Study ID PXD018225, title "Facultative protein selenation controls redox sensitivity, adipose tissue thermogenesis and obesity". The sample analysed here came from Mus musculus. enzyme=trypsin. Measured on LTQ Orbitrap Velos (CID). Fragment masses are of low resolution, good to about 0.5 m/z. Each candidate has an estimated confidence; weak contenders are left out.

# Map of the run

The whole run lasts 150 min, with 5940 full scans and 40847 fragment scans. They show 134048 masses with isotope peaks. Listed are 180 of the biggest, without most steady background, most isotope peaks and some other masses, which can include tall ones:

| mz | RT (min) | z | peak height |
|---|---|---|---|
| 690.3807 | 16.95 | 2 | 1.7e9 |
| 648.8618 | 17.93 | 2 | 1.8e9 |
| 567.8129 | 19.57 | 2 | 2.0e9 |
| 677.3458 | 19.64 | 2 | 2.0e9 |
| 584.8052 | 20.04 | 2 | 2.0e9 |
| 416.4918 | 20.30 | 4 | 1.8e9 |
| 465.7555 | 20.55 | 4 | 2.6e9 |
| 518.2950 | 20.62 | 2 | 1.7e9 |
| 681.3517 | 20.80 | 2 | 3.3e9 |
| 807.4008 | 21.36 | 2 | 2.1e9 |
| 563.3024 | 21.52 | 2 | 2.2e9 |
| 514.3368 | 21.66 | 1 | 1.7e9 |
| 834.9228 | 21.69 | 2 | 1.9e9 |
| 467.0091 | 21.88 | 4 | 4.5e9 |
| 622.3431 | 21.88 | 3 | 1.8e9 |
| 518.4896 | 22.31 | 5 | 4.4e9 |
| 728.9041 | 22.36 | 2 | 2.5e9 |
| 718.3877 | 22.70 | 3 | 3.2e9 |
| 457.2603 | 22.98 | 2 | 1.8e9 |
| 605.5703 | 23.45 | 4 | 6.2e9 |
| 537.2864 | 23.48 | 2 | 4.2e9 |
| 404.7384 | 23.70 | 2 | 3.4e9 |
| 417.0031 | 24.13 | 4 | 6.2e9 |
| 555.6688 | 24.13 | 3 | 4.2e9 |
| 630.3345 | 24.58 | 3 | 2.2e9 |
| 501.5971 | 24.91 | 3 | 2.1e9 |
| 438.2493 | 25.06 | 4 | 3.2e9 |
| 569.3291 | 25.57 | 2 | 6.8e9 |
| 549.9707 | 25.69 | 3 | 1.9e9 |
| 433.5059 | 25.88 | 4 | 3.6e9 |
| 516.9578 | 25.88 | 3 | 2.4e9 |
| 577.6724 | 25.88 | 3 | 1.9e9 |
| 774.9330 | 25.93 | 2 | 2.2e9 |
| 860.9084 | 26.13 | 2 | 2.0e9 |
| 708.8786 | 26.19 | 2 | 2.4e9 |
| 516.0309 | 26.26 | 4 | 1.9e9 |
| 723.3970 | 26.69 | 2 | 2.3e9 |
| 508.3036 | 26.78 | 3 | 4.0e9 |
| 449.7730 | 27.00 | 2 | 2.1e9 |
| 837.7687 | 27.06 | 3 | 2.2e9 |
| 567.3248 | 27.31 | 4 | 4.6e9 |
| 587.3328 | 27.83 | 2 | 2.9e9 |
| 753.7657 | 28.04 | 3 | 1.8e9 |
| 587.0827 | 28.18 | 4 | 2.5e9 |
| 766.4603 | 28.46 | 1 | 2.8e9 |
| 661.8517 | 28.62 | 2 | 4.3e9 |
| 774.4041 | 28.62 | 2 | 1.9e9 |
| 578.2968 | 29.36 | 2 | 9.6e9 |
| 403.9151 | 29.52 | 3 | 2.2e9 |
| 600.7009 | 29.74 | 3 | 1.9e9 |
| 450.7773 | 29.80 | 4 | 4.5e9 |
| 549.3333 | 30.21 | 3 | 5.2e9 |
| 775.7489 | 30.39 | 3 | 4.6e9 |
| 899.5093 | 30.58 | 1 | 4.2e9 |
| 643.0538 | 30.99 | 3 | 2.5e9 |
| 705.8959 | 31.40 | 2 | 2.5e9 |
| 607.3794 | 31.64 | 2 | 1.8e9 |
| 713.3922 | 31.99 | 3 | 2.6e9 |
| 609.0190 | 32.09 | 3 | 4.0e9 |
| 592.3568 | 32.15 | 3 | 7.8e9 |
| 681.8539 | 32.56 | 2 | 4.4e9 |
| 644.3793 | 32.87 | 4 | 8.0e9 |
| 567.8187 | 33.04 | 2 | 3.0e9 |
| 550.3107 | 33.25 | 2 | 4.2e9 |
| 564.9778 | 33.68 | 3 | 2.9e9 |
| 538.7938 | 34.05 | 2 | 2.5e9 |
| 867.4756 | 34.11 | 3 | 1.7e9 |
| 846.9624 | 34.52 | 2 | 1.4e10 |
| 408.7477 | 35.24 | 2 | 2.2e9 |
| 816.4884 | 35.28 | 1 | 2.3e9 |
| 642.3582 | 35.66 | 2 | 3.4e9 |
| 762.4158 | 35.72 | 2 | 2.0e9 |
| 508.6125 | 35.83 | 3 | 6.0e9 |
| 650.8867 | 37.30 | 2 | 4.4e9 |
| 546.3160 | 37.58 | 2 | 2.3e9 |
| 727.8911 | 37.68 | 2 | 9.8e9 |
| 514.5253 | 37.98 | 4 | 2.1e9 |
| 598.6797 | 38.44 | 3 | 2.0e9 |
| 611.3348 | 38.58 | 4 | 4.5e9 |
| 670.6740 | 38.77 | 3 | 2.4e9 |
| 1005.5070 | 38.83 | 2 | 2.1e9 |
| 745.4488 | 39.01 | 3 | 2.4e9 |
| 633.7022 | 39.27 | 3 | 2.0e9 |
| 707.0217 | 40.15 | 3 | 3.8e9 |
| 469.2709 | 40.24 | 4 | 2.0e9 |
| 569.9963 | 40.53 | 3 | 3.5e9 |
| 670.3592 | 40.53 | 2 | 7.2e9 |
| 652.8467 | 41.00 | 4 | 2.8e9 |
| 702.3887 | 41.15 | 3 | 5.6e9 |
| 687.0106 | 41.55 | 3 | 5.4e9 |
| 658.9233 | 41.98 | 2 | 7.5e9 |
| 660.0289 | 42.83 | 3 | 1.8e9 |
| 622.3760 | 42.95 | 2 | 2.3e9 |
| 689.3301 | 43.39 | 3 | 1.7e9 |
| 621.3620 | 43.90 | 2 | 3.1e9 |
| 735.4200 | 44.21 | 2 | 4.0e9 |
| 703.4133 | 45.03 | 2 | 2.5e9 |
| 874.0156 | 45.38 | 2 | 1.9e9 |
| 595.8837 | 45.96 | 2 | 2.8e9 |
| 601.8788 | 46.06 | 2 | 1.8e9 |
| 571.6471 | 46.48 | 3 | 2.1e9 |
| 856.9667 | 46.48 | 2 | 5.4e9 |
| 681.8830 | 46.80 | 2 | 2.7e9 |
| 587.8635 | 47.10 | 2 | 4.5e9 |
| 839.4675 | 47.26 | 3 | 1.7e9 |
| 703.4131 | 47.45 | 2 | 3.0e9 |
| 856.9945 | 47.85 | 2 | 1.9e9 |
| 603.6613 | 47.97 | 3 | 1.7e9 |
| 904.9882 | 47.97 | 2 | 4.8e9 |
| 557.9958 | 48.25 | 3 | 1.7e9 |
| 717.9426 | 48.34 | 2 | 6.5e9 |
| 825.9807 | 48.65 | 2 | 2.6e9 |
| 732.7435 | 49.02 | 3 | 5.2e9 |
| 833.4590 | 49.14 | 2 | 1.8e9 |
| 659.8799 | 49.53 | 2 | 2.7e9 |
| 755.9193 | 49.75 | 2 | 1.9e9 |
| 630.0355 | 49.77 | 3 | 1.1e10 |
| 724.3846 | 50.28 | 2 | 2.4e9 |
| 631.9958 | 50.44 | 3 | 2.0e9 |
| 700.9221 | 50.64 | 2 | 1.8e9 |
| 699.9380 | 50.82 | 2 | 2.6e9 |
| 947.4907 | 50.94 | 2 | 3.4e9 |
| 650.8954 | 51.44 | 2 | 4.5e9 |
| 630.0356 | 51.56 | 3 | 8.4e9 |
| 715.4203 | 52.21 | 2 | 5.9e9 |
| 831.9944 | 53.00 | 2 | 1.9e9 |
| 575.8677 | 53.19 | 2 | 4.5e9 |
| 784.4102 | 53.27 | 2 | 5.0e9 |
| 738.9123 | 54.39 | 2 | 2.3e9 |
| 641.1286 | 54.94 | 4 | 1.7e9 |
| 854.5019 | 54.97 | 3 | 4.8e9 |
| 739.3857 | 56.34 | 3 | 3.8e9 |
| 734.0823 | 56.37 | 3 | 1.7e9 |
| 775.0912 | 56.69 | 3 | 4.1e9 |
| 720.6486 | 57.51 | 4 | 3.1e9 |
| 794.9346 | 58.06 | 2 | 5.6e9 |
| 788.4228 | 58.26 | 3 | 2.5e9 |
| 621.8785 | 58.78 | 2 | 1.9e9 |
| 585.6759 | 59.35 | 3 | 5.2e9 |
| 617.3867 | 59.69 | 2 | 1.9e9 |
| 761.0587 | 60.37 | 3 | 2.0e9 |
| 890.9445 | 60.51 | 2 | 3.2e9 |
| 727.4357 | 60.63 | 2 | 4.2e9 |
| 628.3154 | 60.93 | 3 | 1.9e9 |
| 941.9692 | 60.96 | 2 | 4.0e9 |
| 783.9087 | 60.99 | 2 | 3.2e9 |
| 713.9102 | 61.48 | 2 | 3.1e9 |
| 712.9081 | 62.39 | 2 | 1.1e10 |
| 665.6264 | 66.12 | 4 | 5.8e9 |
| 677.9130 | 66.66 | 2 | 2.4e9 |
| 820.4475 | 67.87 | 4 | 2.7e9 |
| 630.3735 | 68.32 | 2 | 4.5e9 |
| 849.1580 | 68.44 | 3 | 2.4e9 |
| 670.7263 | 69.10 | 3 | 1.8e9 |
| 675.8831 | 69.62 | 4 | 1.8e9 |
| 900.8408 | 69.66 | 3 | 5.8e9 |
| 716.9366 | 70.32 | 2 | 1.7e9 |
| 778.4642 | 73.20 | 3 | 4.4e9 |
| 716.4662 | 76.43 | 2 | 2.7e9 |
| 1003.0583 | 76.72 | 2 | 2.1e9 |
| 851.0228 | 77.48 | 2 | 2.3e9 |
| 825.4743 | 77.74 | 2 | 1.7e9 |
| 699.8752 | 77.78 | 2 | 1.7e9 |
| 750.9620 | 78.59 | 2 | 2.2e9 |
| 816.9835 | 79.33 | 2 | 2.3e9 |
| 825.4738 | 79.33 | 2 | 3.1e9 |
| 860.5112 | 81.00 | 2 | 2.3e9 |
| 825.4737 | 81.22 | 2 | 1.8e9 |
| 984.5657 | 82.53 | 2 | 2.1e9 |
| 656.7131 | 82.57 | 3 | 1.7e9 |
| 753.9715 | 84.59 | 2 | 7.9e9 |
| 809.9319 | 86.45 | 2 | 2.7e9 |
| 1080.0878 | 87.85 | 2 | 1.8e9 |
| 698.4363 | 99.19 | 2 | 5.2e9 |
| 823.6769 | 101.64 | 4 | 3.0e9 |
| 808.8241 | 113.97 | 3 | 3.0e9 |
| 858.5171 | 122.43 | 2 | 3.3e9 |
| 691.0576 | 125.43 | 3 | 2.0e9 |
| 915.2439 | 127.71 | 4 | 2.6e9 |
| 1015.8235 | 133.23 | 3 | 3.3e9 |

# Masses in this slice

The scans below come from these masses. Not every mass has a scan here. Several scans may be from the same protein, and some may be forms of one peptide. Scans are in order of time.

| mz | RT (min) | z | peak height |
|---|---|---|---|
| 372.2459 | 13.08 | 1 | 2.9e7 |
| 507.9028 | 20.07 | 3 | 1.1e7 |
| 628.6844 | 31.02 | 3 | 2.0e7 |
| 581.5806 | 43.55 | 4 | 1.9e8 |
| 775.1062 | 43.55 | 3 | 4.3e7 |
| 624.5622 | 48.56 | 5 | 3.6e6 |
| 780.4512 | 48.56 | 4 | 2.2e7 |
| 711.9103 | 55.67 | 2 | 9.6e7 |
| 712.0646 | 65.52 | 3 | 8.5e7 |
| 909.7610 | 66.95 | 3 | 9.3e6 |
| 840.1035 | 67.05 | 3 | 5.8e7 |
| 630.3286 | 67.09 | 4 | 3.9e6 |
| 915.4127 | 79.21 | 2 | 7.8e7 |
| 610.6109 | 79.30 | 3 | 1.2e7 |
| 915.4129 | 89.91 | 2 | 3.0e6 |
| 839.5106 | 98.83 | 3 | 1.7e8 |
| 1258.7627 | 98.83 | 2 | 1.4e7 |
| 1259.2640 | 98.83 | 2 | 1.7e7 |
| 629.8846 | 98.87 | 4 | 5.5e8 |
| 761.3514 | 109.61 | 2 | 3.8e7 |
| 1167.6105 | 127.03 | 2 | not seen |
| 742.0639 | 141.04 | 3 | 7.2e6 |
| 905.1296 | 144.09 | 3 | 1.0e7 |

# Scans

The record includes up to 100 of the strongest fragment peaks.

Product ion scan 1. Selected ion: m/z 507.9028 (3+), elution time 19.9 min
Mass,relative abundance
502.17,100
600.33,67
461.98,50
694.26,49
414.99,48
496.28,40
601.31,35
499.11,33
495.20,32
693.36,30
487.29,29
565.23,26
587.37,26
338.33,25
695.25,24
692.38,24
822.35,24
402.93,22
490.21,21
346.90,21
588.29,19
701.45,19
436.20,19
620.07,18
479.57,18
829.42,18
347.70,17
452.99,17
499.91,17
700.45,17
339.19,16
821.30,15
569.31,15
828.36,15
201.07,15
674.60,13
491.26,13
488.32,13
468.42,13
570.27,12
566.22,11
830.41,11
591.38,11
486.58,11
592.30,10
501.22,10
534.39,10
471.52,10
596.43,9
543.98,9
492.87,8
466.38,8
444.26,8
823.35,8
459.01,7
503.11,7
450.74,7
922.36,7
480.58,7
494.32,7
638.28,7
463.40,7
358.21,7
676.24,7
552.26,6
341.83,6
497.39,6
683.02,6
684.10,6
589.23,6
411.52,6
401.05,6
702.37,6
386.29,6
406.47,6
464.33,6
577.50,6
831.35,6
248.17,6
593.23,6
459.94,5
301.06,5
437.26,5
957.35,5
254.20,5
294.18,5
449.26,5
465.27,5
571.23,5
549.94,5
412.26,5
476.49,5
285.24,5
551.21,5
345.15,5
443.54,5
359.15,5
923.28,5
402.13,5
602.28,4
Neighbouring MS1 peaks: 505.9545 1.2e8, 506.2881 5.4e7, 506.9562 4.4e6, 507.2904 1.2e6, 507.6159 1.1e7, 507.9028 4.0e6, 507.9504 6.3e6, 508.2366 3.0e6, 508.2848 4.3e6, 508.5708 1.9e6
Peptide candidates:
1. (+229.16)-EGALC(+125.05)EENM(+15.99)R (secure)
Protein: Elongation factor 2 (Eef2, P58252)
Identified fragments: b5(2+) 414.99; y3 436.20; y3 M+1 437.26; y6(2+) 461.98; b3 487.29; b3 M+1 488.32; p-H2O(3+) 502.17; b7(2+) 543.98; y4 565.23; y4 M+1 566.22; b4 600.33; b4 M+1 601.31; b9(2+) 674.60; y5 694.26; y5 M+1 695.25; b5 828.36; y6 922.36; y6 M+1 923.28; b6 957.35

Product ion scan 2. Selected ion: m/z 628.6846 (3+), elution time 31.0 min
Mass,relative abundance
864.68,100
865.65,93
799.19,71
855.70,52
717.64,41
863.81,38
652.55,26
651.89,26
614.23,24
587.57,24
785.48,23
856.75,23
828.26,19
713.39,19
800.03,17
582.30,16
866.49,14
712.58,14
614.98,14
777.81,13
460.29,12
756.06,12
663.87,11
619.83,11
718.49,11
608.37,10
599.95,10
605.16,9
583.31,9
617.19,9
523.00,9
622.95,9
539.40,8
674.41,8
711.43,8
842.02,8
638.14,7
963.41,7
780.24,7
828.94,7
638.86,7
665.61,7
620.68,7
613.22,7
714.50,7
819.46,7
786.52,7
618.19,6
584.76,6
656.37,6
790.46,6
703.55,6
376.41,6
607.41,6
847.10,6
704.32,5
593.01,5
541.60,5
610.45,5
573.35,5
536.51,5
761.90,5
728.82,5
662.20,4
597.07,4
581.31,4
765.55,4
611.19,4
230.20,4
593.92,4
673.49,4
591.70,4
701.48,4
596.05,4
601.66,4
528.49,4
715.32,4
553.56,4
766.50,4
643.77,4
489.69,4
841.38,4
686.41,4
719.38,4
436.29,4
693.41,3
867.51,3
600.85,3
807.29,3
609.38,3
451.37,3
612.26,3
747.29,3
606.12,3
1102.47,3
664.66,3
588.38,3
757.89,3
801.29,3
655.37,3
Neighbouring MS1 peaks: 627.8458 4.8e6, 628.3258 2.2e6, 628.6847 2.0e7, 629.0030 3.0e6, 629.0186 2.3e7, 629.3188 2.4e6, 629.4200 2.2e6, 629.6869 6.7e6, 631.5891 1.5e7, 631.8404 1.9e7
Peptide candidates:
1. (+229.16)-TELNK(+229.16)EEMYIR (secure)
Protein: Dedicator of cytokinesis protein 4 (Dock4, P59764)
Identified fragments: y3 451.37; b2 460.29; b5(2+) 523.00; b3 573.35; y4 582.30; b6(2+) 587.57; p-H2O(3+) 622.95; b7(2+) 651.89; y5 711.43; b8(2+) 717.64; y10(2+) 777.81; b9(2+) 799.19; b10(2+) 855.70

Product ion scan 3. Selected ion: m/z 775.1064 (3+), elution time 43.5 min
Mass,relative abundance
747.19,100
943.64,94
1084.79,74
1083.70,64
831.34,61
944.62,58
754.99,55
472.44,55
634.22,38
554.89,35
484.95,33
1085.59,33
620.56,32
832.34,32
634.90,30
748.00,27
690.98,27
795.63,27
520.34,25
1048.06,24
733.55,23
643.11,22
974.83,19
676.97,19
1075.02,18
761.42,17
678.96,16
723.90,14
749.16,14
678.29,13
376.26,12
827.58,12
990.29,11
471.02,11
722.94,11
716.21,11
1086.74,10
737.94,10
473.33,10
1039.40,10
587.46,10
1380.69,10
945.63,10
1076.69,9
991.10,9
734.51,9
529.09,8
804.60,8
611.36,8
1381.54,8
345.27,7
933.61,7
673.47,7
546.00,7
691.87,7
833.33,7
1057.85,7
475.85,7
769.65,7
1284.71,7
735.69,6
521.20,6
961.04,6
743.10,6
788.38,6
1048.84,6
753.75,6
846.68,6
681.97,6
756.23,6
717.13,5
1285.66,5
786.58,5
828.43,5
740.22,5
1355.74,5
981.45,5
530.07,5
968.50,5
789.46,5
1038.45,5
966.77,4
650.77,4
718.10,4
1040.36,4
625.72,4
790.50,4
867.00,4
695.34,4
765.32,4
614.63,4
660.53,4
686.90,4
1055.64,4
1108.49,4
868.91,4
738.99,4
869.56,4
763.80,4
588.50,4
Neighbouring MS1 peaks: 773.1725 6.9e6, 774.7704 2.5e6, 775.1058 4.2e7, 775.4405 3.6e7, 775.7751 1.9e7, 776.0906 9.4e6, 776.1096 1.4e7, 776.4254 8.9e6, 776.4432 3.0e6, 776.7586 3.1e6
Peptide candidates:
1. (+229.16)-DLEEDHAC(+125.05)IPIK(+229.16)K(+229.16) (secure)
Protein: Elongation factor 2 (Eef2, P58252)
Identified fragments: b1 345.27; y1 376.26; y4(2+) 472.44; b6(2+) 484.95; b7(2+) 520.34; y5(2+) 529.09; b3 587.46; b3 M+1 588.50; b8(2+) 634.22; y6(2+) 643.11; y7(2+) 678.29; b9(2+) 690.98; b4 716.21; b4 M+1 717.13; y2 733.55; y2 M+1 734.51; y8(2+) 747.19; y9-H2O(2+) or b11(2+) 795.63; y9(2+) 804.60; b5 831.34; b5 M+1 832.34; y3 846.68; y11(2+) 933.61; y4 943.64; y4 M+1 944.62; b6 968.50; b12(2+) 974.83; y12(2+) 990.29; b7 1039.40; b7 M+1 1040.36; y6 1284.71; y6 M+1 1285.66; y7 1355.74; b9 1380.69; b9 M+1 1381.54

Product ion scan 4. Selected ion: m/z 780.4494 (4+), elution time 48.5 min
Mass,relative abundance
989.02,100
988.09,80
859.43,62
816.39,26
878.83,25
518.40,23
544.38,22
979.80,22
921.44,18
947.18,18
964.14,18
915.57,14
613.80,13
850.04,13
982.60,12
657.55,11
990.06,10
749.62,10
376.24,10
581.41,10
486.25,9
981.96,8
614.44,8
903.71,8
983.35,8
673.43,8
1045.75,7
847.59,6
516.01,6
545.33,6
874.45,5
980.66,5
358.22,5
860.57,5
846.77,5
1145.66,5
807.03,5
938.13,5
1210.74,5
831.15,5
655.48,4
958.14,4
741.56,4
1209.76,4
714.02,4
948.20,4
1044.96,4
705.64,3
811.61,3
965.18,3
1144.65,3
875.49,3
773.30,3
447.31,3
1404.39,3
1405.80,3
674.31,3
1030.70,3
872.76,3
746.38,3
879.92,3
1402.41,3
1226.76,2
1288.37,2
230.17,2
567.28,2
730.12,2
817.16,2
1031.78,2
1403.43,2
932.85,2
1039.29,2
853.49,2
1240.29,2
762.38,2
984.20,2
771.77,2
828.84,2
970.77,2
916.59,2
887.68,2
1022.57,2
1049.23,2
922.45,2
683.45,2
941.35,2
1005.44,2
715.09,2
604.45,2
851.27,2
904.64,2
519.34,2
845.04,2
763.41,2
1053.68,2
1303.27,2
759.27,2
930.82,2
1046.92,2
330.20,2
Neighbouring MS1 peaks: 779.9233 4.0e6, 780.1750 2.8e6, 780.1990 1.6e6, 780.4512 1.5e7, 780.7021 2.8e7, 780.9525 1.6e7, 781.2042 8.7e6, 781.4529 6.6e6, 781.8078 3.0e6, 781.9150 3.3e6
Peptide candidates:
1. (+229.16)-QQPYQMRPSLYALSPVK(+229.16)EPAK(+229.16) (secure)
Protein: Synaptopodin (Synpo, Q8CC35)
Identified fragments: y1 376.24; y2 447.31; b2 486.25; y3 544.38; y3 M+1 545.33; b7(2+) 581.41; y7(2+) 613.80; y8(2+) 657.55; b4 746.38; y10(2+) 749.62; b11(2+) 811.61; b17(3+) 816.39; y11(2+) 831.15; b18(3+) 859.43; b5 874.45; b5 M+1 875.49; y19(3+) or y12-H2O(2+) 878.83; b13(2+) 903.71; y20(3+) 921.44; b14(2+) 947.18; y14(2+) 979.80; y5 1030.70; y5 M+1 1031.78; y7-NH3 1209.76; y7 1226.76; b18(2+) 1288.37

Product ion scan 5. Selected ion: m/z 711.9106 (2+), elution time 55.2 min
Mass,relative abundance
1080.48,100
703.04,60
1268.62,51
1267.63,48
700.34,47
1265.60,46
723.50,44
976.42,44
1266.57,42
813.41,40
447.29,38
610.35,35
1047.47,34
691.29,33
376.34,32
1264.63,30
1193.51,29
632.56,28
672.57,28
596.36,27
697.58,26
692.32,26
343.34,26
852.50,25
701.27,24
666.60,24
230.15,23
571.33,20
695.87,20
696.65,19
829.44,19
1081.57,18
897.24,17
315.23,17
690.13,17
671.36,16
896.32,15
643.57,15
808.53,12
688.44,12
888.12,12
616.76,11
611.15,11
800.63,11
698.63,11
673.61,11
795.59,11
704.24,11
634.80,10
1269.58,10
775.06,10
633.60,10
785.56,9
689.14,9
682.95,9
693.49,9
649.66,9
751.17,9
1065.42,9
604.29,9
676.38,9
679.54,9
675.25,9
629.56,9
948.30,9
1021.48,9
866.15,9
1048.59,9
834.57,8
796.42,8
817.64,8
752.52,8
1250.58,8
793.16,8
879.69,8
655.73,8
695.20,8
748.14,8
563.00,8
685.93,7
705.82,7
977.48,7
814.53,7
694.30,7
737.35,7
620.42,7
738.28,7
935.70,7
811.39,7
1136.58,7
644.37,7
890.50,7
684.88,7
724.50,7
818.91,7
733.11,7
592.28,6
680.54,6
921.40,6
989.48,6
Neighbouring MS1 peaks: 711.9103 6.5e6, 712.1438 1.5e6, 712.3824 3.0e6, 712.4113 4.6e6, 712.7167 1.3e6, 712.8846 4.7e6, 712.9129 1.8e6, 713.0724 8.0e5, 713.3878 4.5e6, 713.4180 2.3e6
Peptide candidates:
1. (+229.16)-IC(+125.05)ELYAK(+229.16) (favoured)
2. (+229.16)-LC(+125.05)ELYAK(+229.16) (outside chance)
Leucine and isoleucine cannot be told apart here.
Protein: Amine oxidase [flavin-containing] A (Maoa, Q64133) (or a close relative)
Identified fragments (best match): a1 315.23; b1 343.34; y1 376.34; y2 447.29; b2 571.33; y3-H2O 592.28; y3 610.35; b3 700.34; b3 M+1 701.27; p-H2O(2+) 703.04; y4 723.50; y4 M+1 724.50; b4 813.41; b4 M+1 814.53; y5 852.50; b5 976.42; b5 M+1 977.48; b6 1047.47; b6 M+1 1048.59; y6 1080.48; y6 M+1 1081.57

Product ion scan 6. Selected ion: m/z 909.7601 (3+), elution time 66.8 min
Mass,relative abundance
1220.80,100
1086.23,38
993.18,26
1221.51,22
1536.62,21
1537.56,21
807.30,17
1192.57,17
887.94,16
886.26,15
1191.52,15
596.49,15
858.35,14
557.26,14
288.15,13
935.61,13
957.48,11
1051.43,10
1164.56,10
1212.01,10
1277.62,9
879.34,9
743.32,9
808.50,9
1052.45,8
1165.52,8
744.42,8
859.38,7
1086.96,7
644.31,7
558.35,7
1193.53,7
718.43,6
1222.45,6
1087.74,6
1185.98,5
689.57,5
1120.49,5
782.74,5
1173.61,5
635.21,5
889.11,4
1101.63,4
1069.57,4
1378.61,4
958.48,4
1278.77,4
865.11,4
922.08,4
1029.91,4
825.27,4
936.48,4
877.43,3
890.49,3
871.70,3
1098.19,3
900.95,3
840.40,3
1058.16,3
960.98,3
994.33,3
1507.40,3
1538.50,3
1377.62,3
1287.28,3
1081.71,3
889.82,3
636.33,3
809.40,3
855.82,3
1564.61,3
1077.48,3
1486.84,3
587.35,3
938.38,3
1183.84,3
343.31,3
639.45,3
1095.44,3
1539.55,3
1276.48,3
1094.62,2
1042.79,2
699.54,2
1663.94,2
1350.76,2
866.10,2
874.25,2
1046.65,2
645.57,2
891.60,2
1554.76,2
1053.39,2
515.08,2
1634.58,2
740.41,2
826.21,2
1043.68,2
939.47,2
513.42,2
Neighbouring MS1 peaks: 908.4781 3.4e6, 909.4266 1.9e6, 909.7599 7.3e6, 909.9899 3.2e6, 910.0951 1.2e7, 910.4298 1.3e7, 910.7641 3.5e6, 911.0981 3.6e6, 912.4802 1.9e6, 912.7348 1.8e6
Peptide candidates:
1. (+229.16)-D(-18.01)GMEYPFIGEGEPHVDGEPGDLR (favoured)
2. (+229.16)-DGME(-18.01)YPFIGEGEPHVDGEPGDLR (outside chance)
Localization is not certain.
Protein: DnaJ homolog subfamily B member 11 (Dnajb11, Q99KV1)
Identified fragments (best match): y2 288.15; y5 557.26; y5 M+1 558.35; y11(2+) 596.49; b4 644.31; y7 743.32; b5 807.30; b5 M+1 808.50; y8-H2O 840.40; y8 858.35; y8 M+1 859.38; b6-H2O or b14(2+) 886.26; b15(2+) 935.61; y9 957.48; y9 M+1 958.48; y18(2+) 960.98; b16(2+) 993.18; b7 1051.43; b7 M+1 1052.45; b18(2+) 1086.23; y10 1094.62; b8 1164.56; b8 M+1 1165.52; y11 1191.52; b21-H2O(2+) or b21-NH3(2+) 1212.01; b21(2+) 1220.80; b9 1221.51; b9 M+1 1222.45; y13 1377.62; b12 1536.62; b12 M+1 1537.56

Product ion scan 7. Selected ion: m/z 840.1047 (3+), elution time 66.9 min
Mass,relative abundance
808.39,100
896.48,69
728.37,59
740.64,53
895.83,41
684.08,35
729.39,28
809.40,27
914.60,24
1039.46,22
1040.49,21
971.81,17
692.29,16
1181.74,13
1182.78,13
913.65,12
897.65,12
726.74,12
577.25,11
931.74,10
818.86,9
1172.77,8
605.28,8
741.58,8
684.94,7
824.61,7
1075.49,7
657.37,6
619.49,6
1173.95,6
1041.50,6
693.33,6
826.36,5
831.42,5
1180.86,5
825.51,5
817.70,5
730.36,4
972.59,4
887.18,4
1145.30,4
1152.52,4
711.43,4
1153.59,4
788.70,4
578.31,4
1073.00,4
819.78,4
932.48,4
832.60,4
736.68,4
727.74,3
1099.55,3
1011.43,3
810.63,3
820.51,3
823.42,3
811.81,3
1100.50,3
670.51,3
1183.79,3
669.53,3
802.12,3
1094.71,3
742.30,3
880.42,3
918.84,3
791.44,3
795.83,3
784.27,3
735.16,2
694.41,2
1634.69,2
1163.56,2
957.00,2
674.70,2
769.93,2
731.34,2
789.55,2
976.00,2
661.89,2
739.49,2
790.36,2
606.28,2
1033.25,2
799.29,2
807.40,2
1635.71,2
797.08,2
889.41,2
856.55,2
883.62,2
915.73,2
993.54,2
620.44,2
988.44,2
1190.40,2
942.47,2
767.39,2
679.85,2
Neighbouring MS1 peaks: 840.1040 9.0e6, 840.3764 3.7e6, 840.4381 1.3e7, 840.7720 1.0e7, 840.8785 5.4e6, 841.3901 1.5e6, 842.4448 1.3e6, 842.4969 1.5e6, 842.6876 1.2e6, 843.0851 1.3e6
Peptide candidates:
1. (+229.16)-TMDDMGK(+229.16)EIPVDAPWQAR (secure)
Protein: Amine oxidase [flavin-containing] A (Maoa, Q64133)
Identified fragments: b3 577.25; b3 M+1 578.31; y5 657.37; b8(2+) 684.08; b4 692.29; b4 M+1 693.33; y6 728.37; y6 M+1 729.39; b9(2+) 740.64; b5 823.42; b6 880.42; b12(2+) 895.83; b13(2+) 931.74; y8 942.47; y15(2+) 971.81; y9 1039.46; b15(2+) 1073.00; y17(2+) 1094.71; y10 1152.52; y10 M+1 1153.59; b17(2+) 1172.77

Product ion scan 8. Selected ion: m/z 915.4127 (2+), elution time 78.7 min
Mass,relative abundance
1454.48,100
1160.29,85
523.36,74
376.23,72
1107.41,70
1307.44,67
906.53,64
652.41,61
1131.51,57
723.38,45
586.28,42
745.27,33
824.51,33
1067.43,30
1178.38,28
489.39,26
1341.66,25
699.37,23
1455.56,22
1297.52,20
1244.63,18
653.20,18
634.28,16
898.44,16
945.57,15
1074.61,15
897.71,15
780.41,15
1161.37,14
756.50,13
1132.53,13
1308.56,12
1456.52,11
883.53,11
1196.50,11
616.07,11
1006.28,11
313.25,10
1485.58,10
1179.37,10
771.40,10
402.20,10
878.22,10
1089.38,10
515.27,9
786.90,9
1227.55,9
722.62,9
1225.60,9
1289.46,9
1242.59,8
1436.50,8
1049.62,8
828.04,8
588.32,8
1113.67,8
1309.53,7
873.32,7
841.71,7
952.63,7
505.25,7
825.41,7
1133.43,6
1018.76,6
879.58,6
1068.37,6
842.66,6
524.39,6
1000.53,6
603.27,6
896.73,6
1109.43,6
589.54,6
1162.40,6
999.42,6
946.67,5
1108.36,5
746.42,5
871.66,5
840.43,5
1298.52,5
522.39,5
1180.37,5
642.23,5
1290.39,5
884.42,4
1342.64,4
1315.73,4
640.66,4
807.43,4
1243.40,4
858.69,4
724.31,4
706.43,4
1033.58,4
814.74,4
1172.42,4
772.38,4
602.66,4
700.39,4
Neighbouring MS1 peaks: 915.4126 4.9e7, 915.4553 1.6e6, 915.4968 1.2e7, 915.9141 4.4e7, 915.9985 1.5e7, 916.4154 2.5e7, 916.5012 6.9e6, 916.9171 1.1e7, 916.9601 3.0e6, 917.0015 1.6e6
Peptide candidates:
1. (+42.01)-C(+125.05)DFTEDQTAEFK(+229.16) (secure)
Protein: Myosin light polypeptide 6 (Myl6, Q60605)
Identified fragments: y1 376.23; b3-H2O 515.27; y2 523.36; y2 M+1 524.39; b4-H2O 616.07; b4 634.28; y3 652.41; y4-NH3 706.43; y4 723.38; y4 M+1 724.31; b5-H2O 745.27; b5-H2O M+1 746.42; y11(2+) 780.41; y5-NH3 807.43; y5 824.51; y5 M+1 825.41; b6 878.22; p-H2O(2+) 906.53; y6 952.63; b7 1006.28; y7 1067.43; y7 M+1 1068.37; b8-H2O 1089.38; b8 1107.41; b8 M+1 1108.36; b9-H2O 1160.29; b9 1178.38; b9 M+1 1179.37; y8 1196.50; b10-H2O 1289.46; y9 1297.52; y9 M+1 1298.52; b10 1307.44; b10 M+1 1308.56; b11-H2O 1436.50; b11 1454.48; b11 M+1 1455.56

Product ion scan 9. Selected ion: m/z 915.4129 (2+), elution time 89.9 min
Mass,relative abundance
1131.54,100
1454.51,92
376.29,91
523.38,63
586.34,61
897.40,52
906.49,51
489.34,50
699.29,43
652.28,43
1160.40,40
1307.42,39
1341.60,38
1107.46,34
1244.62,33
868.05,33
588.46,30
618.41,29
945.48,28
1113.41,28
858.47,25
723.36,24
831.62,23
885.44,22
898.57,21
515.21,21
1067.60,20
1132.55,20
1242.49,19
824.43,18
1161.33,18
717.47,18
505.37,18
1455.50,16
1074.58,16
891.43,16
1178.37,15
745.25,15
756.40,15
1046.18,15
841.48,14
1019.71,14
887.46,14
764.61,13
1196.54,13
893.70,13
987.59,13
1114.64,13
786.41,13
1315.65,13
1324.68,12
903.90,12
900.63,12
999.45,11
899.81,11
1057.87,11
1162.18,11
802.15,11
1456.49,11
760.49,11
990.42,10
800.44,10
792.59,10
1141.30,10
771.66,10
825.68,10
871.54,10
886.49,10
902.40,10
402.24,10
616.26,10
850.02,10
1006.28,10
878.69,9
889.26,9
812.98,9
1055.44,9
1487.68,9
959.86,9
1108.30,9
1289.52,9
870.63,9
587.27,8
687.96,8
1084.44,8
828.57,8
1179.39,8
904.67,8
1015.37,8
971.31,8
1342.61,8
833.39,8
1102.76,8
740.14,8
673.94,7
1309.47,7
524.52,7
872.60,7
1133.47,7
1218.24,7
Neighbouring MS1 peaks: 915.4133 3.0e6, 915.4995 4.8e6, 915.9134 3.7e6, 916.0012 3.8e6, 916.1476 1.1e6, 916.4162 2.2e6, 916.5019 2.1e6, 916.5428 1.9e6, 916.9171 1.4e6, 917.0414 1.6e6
Same precursor as scan 8, but 11 min later. Shared peaks include that scan's b11, y1, y2, y3, y4, y5, y7 and y8.
Peptide candidates:
1. (+42.01)-C(+125.05)DFTEDQTAEFK(+229.16) (secure)
Protein: Myosin light polypeptide 6 (Myl6, Q60605)
Identified fragments: y1 376.29; b3-H2O 515.21; y2 523.38; y2 M+1 524.52; b4-H2O 616.26; y3 652.28; y4 723.36; b5-H2O 745.25; y5 824.43; p-H2O(2+) 906.49; b7 1006.28; y7 1067.60; b8 1107.46; b8 M+1 1108.30; b9-H2O 1160.40; b9 1178.37; b9 M+1 1179.39; y8 1196.54; b10-H2O 1289.52; b10 1307.42; b11 1454.51; b11 M+1 1455.50

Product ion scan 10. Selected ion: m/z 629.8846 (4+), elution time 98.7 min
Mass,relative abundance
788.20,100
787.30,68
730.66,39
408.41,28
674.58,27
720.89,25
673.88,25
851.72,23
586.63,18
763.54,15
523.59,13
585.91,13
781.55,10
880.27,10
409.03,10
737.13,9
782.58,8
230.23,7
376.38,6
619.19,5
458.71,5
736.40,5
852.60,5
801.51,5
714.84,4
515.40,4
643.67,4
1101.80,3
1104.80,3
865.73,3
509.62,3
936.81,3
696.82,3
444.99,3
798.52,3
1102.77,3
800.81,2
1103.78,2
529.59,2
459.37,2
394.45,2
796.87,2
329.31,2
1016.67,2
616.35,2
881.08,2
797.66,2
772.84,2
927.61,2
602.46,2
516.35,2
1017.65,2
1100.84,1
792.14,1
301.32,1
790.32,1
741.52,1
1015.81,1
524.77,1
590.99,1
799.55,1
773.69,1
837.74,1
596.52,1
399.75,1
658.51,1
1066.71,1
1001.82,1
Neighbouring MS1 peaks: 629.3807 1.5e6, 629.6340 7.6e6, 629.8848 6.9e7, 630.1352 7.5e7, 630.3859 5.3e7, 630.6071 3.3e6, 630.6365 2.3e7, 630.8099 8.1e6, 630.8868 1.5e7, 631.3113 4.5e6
Peptide candidates:
1. (+229.16)-VTK(+229.16)EEWDIIEGLIRK(+229.16) (secure)
Protein: 2,4-dienoyl-CoA reductase [(3E)-enoyl-CoA-producing], mitochondrial (Decr1, Q9CQ62)
Identified fragments: b1 329.31; y1 376.38; b3(2+) 394.45; y5(2+) 408.41; y2-NH3 515.40; y2-NH3 M+1 516.35; b5(2+) 523.59; y7(2+) 529.59; y8(2+) 585.91; y9(2+) 643.67; b7(2+) 673.88; b8(2+) 730.66; y10(2+) 736.40; b9(2+) 787.30; y5-NH3 798.52; y5-NH3 M+1 799.55; b10(2+) 851.72; y12(2+) 865.73; b11(2+) 880.27; b12(2+) 936.81

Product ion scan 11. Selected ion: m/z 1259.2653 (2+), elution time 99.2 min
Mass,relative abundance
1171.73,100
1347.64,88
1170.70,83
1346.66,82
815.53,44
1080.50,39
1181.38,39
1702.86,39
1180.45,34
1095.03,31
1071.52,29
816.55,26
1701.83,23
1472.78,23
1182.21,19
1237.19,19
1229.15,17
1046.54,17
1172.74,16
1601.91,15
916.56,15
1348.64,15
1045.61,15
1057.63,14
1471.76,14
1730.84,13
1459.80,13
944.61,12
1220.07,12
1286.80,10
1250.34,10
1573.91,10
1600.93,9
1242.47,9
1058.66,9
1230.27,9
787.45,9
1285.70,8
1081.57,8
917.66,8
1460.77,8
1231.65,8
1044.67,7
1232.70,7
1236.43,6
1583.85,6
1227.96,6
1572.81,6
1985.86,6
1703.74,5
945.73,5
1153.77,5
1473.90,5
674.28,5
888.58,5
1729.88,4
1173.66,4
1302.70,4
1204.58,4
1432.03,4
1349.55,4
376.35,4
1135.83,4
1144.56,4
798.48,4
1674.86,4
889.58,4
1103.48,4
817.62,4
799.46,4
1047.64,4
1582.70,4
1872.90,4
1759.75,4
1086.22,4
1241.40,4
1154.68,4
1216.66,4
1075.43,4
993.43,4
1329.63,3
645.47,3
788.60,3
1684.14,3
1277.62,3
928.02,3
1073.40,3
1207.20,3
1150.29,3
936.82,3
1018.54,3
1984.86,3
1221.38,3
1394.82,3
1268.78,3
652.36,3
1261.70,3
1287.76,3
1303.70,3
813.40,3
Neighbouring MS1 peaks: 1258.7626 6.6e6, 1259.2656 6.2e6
Peptide candidates:
1. (+229.16)-VTK(+229.16)EEWDIIEGLIRK(+229.16) at M+1 (secure)
Protein: 2,4-dienoyl-CoA reductase [(3E)-enoyl-CoA-producing], mitochondrial (Decr1, Q9CQ62)
Identified fragments: y1 376.35; y3 645.47; b3 787.45; b3 M+1 788.60; y5-NH3 798.48; y5 815.53; y5 M+1 816.55; a4 888.58; b4 916.56; b4 M+1 917.66; y6 944.61; y6 M+1 945.73; b5 1045.61; y7 1057.63; y7 M+1 1058.66; b14(2+) 1071.52; y14(2+) 1095.03; y8-NH3 1153.77; y8-NH3 M+1 1154.68; y8 1170.70; b6 1231.65; b6 M+1 1232.70; y9-NH3 1268.78; y9 1285.70; b7-NH3 1329.63; b7 1346.66; b8 1459.80; b8 M+1 1460.77; y10 1471.76; b9 1572.81; y11-NH3 1583.85; y11 1600.93; b10 1701.83; y12 1729.88

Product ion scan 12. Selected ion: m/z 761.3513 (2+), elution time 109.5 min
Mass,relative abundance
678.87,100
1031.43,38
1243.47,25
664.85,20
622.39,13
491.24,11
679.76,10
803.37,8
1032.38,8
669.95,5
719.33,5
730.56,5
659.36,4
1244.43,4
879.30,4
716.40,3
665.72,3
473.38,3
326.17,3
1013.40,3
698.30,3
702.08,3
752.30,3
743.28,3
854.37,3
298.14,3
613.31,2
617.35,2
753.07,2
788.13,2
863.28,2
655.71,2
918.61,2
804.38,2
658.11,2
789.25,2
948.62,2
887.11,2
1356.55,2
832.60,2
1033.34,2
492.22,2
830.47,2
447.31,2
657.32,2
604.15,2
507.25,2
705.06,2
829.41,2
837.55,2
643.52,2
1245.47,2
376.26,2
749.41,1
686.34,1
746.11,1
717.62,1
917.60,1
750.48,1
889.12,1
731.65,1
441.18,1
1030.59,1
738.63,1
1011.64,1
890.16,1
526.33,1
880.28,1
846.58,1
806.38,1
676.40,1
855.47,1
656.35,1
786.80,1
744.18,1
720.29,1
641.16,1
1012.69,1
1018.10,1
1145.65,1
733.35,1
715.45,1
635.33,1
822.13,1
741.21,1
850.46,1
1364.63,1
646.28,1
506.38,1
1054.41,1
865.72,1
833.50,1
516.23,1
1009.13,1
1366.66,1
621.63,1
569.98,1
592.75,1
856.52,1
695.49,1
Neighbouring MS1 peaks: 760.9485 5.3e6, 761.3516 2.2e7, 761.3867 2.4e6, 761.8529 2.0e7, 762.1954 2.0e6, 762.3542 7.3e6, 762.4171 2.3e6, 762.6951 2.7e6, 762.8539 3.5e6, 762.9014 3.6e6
Peptide candidates:
1. (+229.16)-QDWGSC(+125.05)PDIF (secure)
Protein: Oxysterol-binding protein 1 (Osbp, Q3B7Z2)
Identified fragments: y4 491.24; y4 M+1 492.22; b3 659.36; b4-H2O 698.30; b4 716.40; y5 719.33; y5 M+1 720.29; p-H2O(2+) 752.30; b5 803.37; b5 M+1 804.38; y7 863.28; b6-H2O 1013.40; b6 1031.43; b6 M+1 1032.38; b8 1243.47; b8 M+1 1244.43

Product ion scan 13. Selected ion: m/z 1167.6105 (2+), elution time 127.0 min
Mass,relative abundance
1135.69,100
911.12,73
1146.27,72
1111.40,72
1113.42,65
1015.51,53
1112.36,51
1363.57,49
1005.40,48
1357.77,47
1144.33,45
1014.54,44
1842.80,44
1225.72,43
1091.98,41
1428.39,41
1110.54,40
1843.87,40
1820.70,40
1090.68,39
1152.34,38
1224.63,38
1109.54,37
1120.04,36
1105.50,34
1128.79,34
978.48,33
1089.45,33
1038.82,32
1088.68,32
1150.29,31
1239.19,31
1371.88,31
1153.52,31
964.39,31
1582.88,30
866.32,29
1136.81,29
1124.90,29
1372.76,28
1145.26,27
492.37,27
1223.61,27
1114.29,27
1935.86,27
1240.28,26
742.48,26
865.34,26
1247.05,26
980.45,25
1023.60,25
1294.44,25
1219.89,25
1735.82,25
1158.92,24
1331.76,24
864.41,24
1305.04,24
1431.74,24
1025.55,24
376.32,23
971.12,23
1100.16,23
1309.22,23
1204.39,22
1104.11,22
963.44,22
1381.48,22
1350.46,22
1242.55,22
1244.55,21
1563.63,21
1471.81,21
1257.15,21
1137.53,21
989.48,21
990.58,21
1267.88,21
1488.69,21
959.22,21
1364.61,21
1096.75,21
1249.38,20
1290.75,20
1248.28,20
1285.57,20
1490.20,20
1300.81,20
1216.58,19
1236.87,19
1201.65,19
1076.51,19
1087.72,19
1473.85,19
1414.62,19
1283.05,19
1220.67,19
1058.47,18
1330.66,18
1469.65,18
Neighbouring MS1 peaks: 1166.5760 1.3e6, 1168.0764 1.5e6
Peptide candidates: unknown

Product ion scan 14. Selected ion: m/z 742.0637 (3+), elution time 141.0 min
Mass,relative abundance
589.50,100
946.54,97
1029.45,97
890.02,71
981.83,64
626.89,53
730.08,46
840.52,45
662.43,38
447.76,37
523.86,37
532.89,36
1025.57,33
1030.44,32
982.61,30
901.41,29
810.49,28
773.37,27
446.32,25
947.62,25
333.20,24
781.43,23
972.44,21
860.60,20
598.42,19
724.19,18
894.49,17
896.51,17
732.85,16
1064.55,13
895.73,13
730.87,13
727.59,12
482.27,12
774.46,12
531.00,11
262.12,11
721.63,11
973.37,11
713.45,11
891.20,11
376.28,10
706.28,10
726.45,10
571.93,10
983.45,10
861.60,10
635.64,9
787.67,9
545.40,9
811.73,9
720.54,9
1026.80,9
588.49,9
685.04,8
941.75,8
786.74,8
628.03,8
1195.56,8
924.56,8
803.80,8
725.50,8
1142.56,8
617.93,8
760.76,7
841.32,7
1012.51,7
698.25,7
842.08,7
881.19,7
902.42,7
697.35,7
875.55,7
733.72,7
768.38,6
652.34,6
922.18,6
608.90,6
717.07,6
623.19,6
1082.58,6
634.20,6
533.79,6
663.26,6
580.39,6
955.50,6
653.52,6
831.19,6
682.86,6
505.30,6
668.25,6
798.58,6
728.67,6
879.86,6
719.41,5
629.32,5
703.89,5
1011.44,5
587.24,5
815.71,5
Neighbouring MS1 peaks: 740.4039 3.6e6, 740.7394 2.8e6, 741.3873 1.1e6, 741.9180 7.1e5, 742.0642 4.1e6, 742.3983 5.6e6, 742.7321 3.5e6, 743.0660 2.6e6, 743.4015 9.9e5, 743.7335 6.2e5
Peptide candidates:
1. (+229.16)-AMTTFLSTLGAQC(+125.05)VIASR (secure)
Protein: 2,4-dienoyl-CoA reductase [(3E)-enoyl-CoA-producing], mitochondrial (Decr1, Q9CQ62)
Identified fragments: y2 262.12; y3 333.20; y4 446.32; b6(2+) 447.76; a3 505.30; y5 545.40; y10(2+) 571.93; b9-H2O(2+) 589.50; b9(2+) 598.42; b10(2+) 626.89; b4 634.20; b11(2+) 662.43; b12(2+) 726.45; y6 773.37; y6 M+1 774.46; b5 781.43; b13(2+) 840.52; b14(2+) 890.02; b6 894.49; y7 901.41; y7 M+1 902.42; b15(2+) 946.54; y8-NH3 955.50; y8 972.44; y8 M+1 973.37; b16(2+) 981.83; y9-H2O 1011.44; y9-NH3 1012.51; b17(2+) 1025.57; y9 1029.45; y9 M+1 1030.44; b8-H2O 1064.55; b8 1082.58; y10 1142.56; b9 1195.56

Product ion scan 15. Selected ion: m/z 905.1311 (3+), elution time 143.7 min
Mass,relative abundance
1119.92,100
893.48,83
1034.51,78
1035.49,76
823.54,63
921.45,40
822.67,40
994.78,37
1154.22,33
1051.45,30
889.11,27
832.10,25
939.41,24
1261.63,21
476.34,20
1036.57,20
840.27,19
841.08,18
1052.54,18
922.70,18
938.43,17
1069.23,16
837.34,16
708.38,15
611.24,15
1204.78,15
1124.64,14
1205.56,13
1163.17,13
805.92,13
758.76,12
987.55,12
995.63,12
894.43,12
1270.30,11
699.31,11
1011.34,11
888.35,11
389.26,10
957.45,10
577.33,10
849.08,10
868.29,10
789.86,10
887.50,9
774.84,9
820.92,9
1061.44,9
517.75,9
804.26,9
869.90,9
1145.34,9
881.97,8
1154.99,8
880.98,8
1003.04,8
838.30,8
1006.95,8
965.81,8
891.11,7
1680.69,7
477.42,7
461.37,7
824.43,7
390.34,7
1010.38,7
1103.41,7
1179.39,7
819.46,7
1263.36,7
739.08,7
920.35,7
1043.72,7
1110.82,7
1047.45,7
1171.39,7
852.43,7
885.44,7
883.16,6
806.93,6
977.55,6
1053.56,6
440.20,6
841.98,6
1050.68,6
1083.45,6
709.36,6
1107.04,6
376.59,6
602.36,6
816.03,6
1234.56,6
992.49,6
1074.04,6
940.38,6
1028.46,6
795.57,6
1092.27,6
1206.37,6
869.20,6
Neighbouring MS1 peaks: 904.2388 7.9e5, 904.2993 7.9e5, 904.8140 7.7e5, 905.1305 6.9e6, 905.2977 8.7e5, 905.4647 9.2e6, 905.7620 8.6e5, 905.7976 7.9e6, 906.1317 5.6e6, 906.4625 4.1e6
Peptide candidates:
1. (+229.16)-GQFEMVIPTEDSVITEMTSTLR (probable)
Protein: Dedicator of cytokinesis protein 4 (Dock4, P59764)
Identified fragments: y3 389.26; y4 476.34; y4 M+1 477.42; y5 577.33; y6 708.38; y6 M+1 709.36; b11(2+) 739.08; y7-H2O 819.46; b13(2+) 832.10; y7 837.34; y7 M+1 838.30; y15(2+) 840.27; a6 893.48; y8-H2O 920.35; b6 921.45; y8 938.43; b15(2+) 939.41; b16-H2O(2+) 994.78; b7 1034.51; y9 1051.45; y9 M+1 1052.54; b17(2+) 1069.23; b18(2+) 1119.92; b19-H2O(2+) 1154.22; b19(2+) 1163.17; b21(2+) 1270.30

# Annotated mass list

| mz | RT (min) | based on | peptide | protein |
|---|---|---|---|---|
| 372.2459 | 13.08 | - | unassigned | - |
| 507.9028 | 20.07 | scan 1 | (+229.16)-EGALC(+125.05)EENM(+15.99)R | Eef2 |
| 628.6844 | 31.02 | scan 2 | (+229.16)-TELNK(+229.16)EEMYIR | Dock4 |
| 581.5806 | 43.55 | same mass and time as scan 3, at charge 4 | (+229.16)-DLEEDHAC(+125.05)IPIK(+229.16)K(+229.16) | Eef2 |
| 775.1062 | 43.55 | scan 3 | (+229.16)-DLEEDHAC(+125.05)IPIK(+229.16)K(+229.16) | Eef2 |
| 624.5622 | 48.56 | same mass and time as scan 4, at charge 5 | (+229.16)-QQPYQMRPSLYALSPVK(+229.16)EPAK(+229.16) | Synpo |
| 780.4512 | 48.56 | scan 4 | (+229.16)-QQPYQMRPSLYALSPVK(+229.16)EPAK(+229.16) | Synpo |
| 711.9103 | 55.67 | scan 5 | (+229.16)-IC(+125.05)ELYAK(+229.16) (I or L uncertain) | Maoa (or a close relative) |
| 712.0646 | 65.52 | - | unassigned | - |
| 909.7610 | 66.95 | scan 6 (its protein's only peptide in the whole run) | (+229.16)-D(-18.01)GMEYPFIGEGEPHVDGEPGDLR (site uncertain) | Dnajb11 (rests on one peptide) |
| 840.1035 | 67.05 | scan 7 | (+229.16)-TMDDMGK(+229.16)EIPVDAPWQAR | Maoa |
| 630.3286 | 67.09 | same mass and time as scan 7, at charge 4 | (+229.16)-TMDDMGK(+229.16)EIPVDAPWQAR | Maoa |
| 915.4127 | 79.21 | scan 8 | (+42.01)-C(+125.05)DFTEDQTAEFK(+229.16) | Myl6 |
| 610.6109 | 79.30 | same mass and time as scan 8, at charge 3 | (+42.01)-C(+125.05)DFTEDQTAEFK(+229.16) | Myl6 |
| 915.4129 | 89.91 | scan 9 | (+42.01)-C(+125.05)DFTEDQTAEFK(+229.16) | Myl6 |
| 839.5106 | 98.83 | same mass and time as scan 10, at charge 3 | (+229.16)-VTK(+229.16)EEWDIIEGLIRK(+229.16) | Decr1 |
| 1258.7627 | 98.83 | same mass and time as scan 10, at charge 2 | (+229.16)-VTK(+229.16)EEWDIIEGLIRK(+229.16) | Decr1 |
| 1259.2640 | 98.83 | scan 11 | (+229.16)-VTK(+229.16)EEWDIIEGLIRK(+229.16) at M+1 | Decr1 |
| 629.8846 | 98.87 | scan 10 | (+229.16)-VTK(+229.16)EEWDIIEGLIRK(+229.16) | Decr1 |
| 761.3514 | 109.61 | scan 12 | (+229.16)-QDWGSC(+125.05)PDIF | Osbp |
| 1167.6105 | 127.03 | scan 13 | unassigned | - |
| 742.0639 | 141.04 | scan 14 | (+229.16)-AMTTFLSTLGAQC(+125.05)VIASR | Decr1 |
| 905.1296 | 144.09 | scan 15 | (+229.16)-GQFEMVIPTEDSVITEMTSTLR | Dock4 |

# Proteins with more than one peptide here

- Scans 1 and 3: 2 peptides of Elongation factor 2 (Eef2, P58252). These scans cover residues 560-572 and 689-698 of its 858 residues.
- Scans 2 and 15: 2 peptides of Dedicator of cytokinesis protein 4 (Dock4, P59764). These scans cover residues 73-94 and 1200-1210 of its 1978 residues.
- Scans 5 and 7: 2 peptides of Amine oxidase [flavin-containing] A (Maoa, Q64133). These scans cover residues 130-147 and 373-379 of its 526 residues. 1 of the peptides could also come from a close relative.
- Scans 10, 11 and 14: 2 peptides of 2,4-dienoyl-CoA reductase [(3E)-enoyl-CoA-producing], mitochondrial (Decr1, Q9CQ62). These scans cover residues 74-91 and 317-331 of its 335 residues.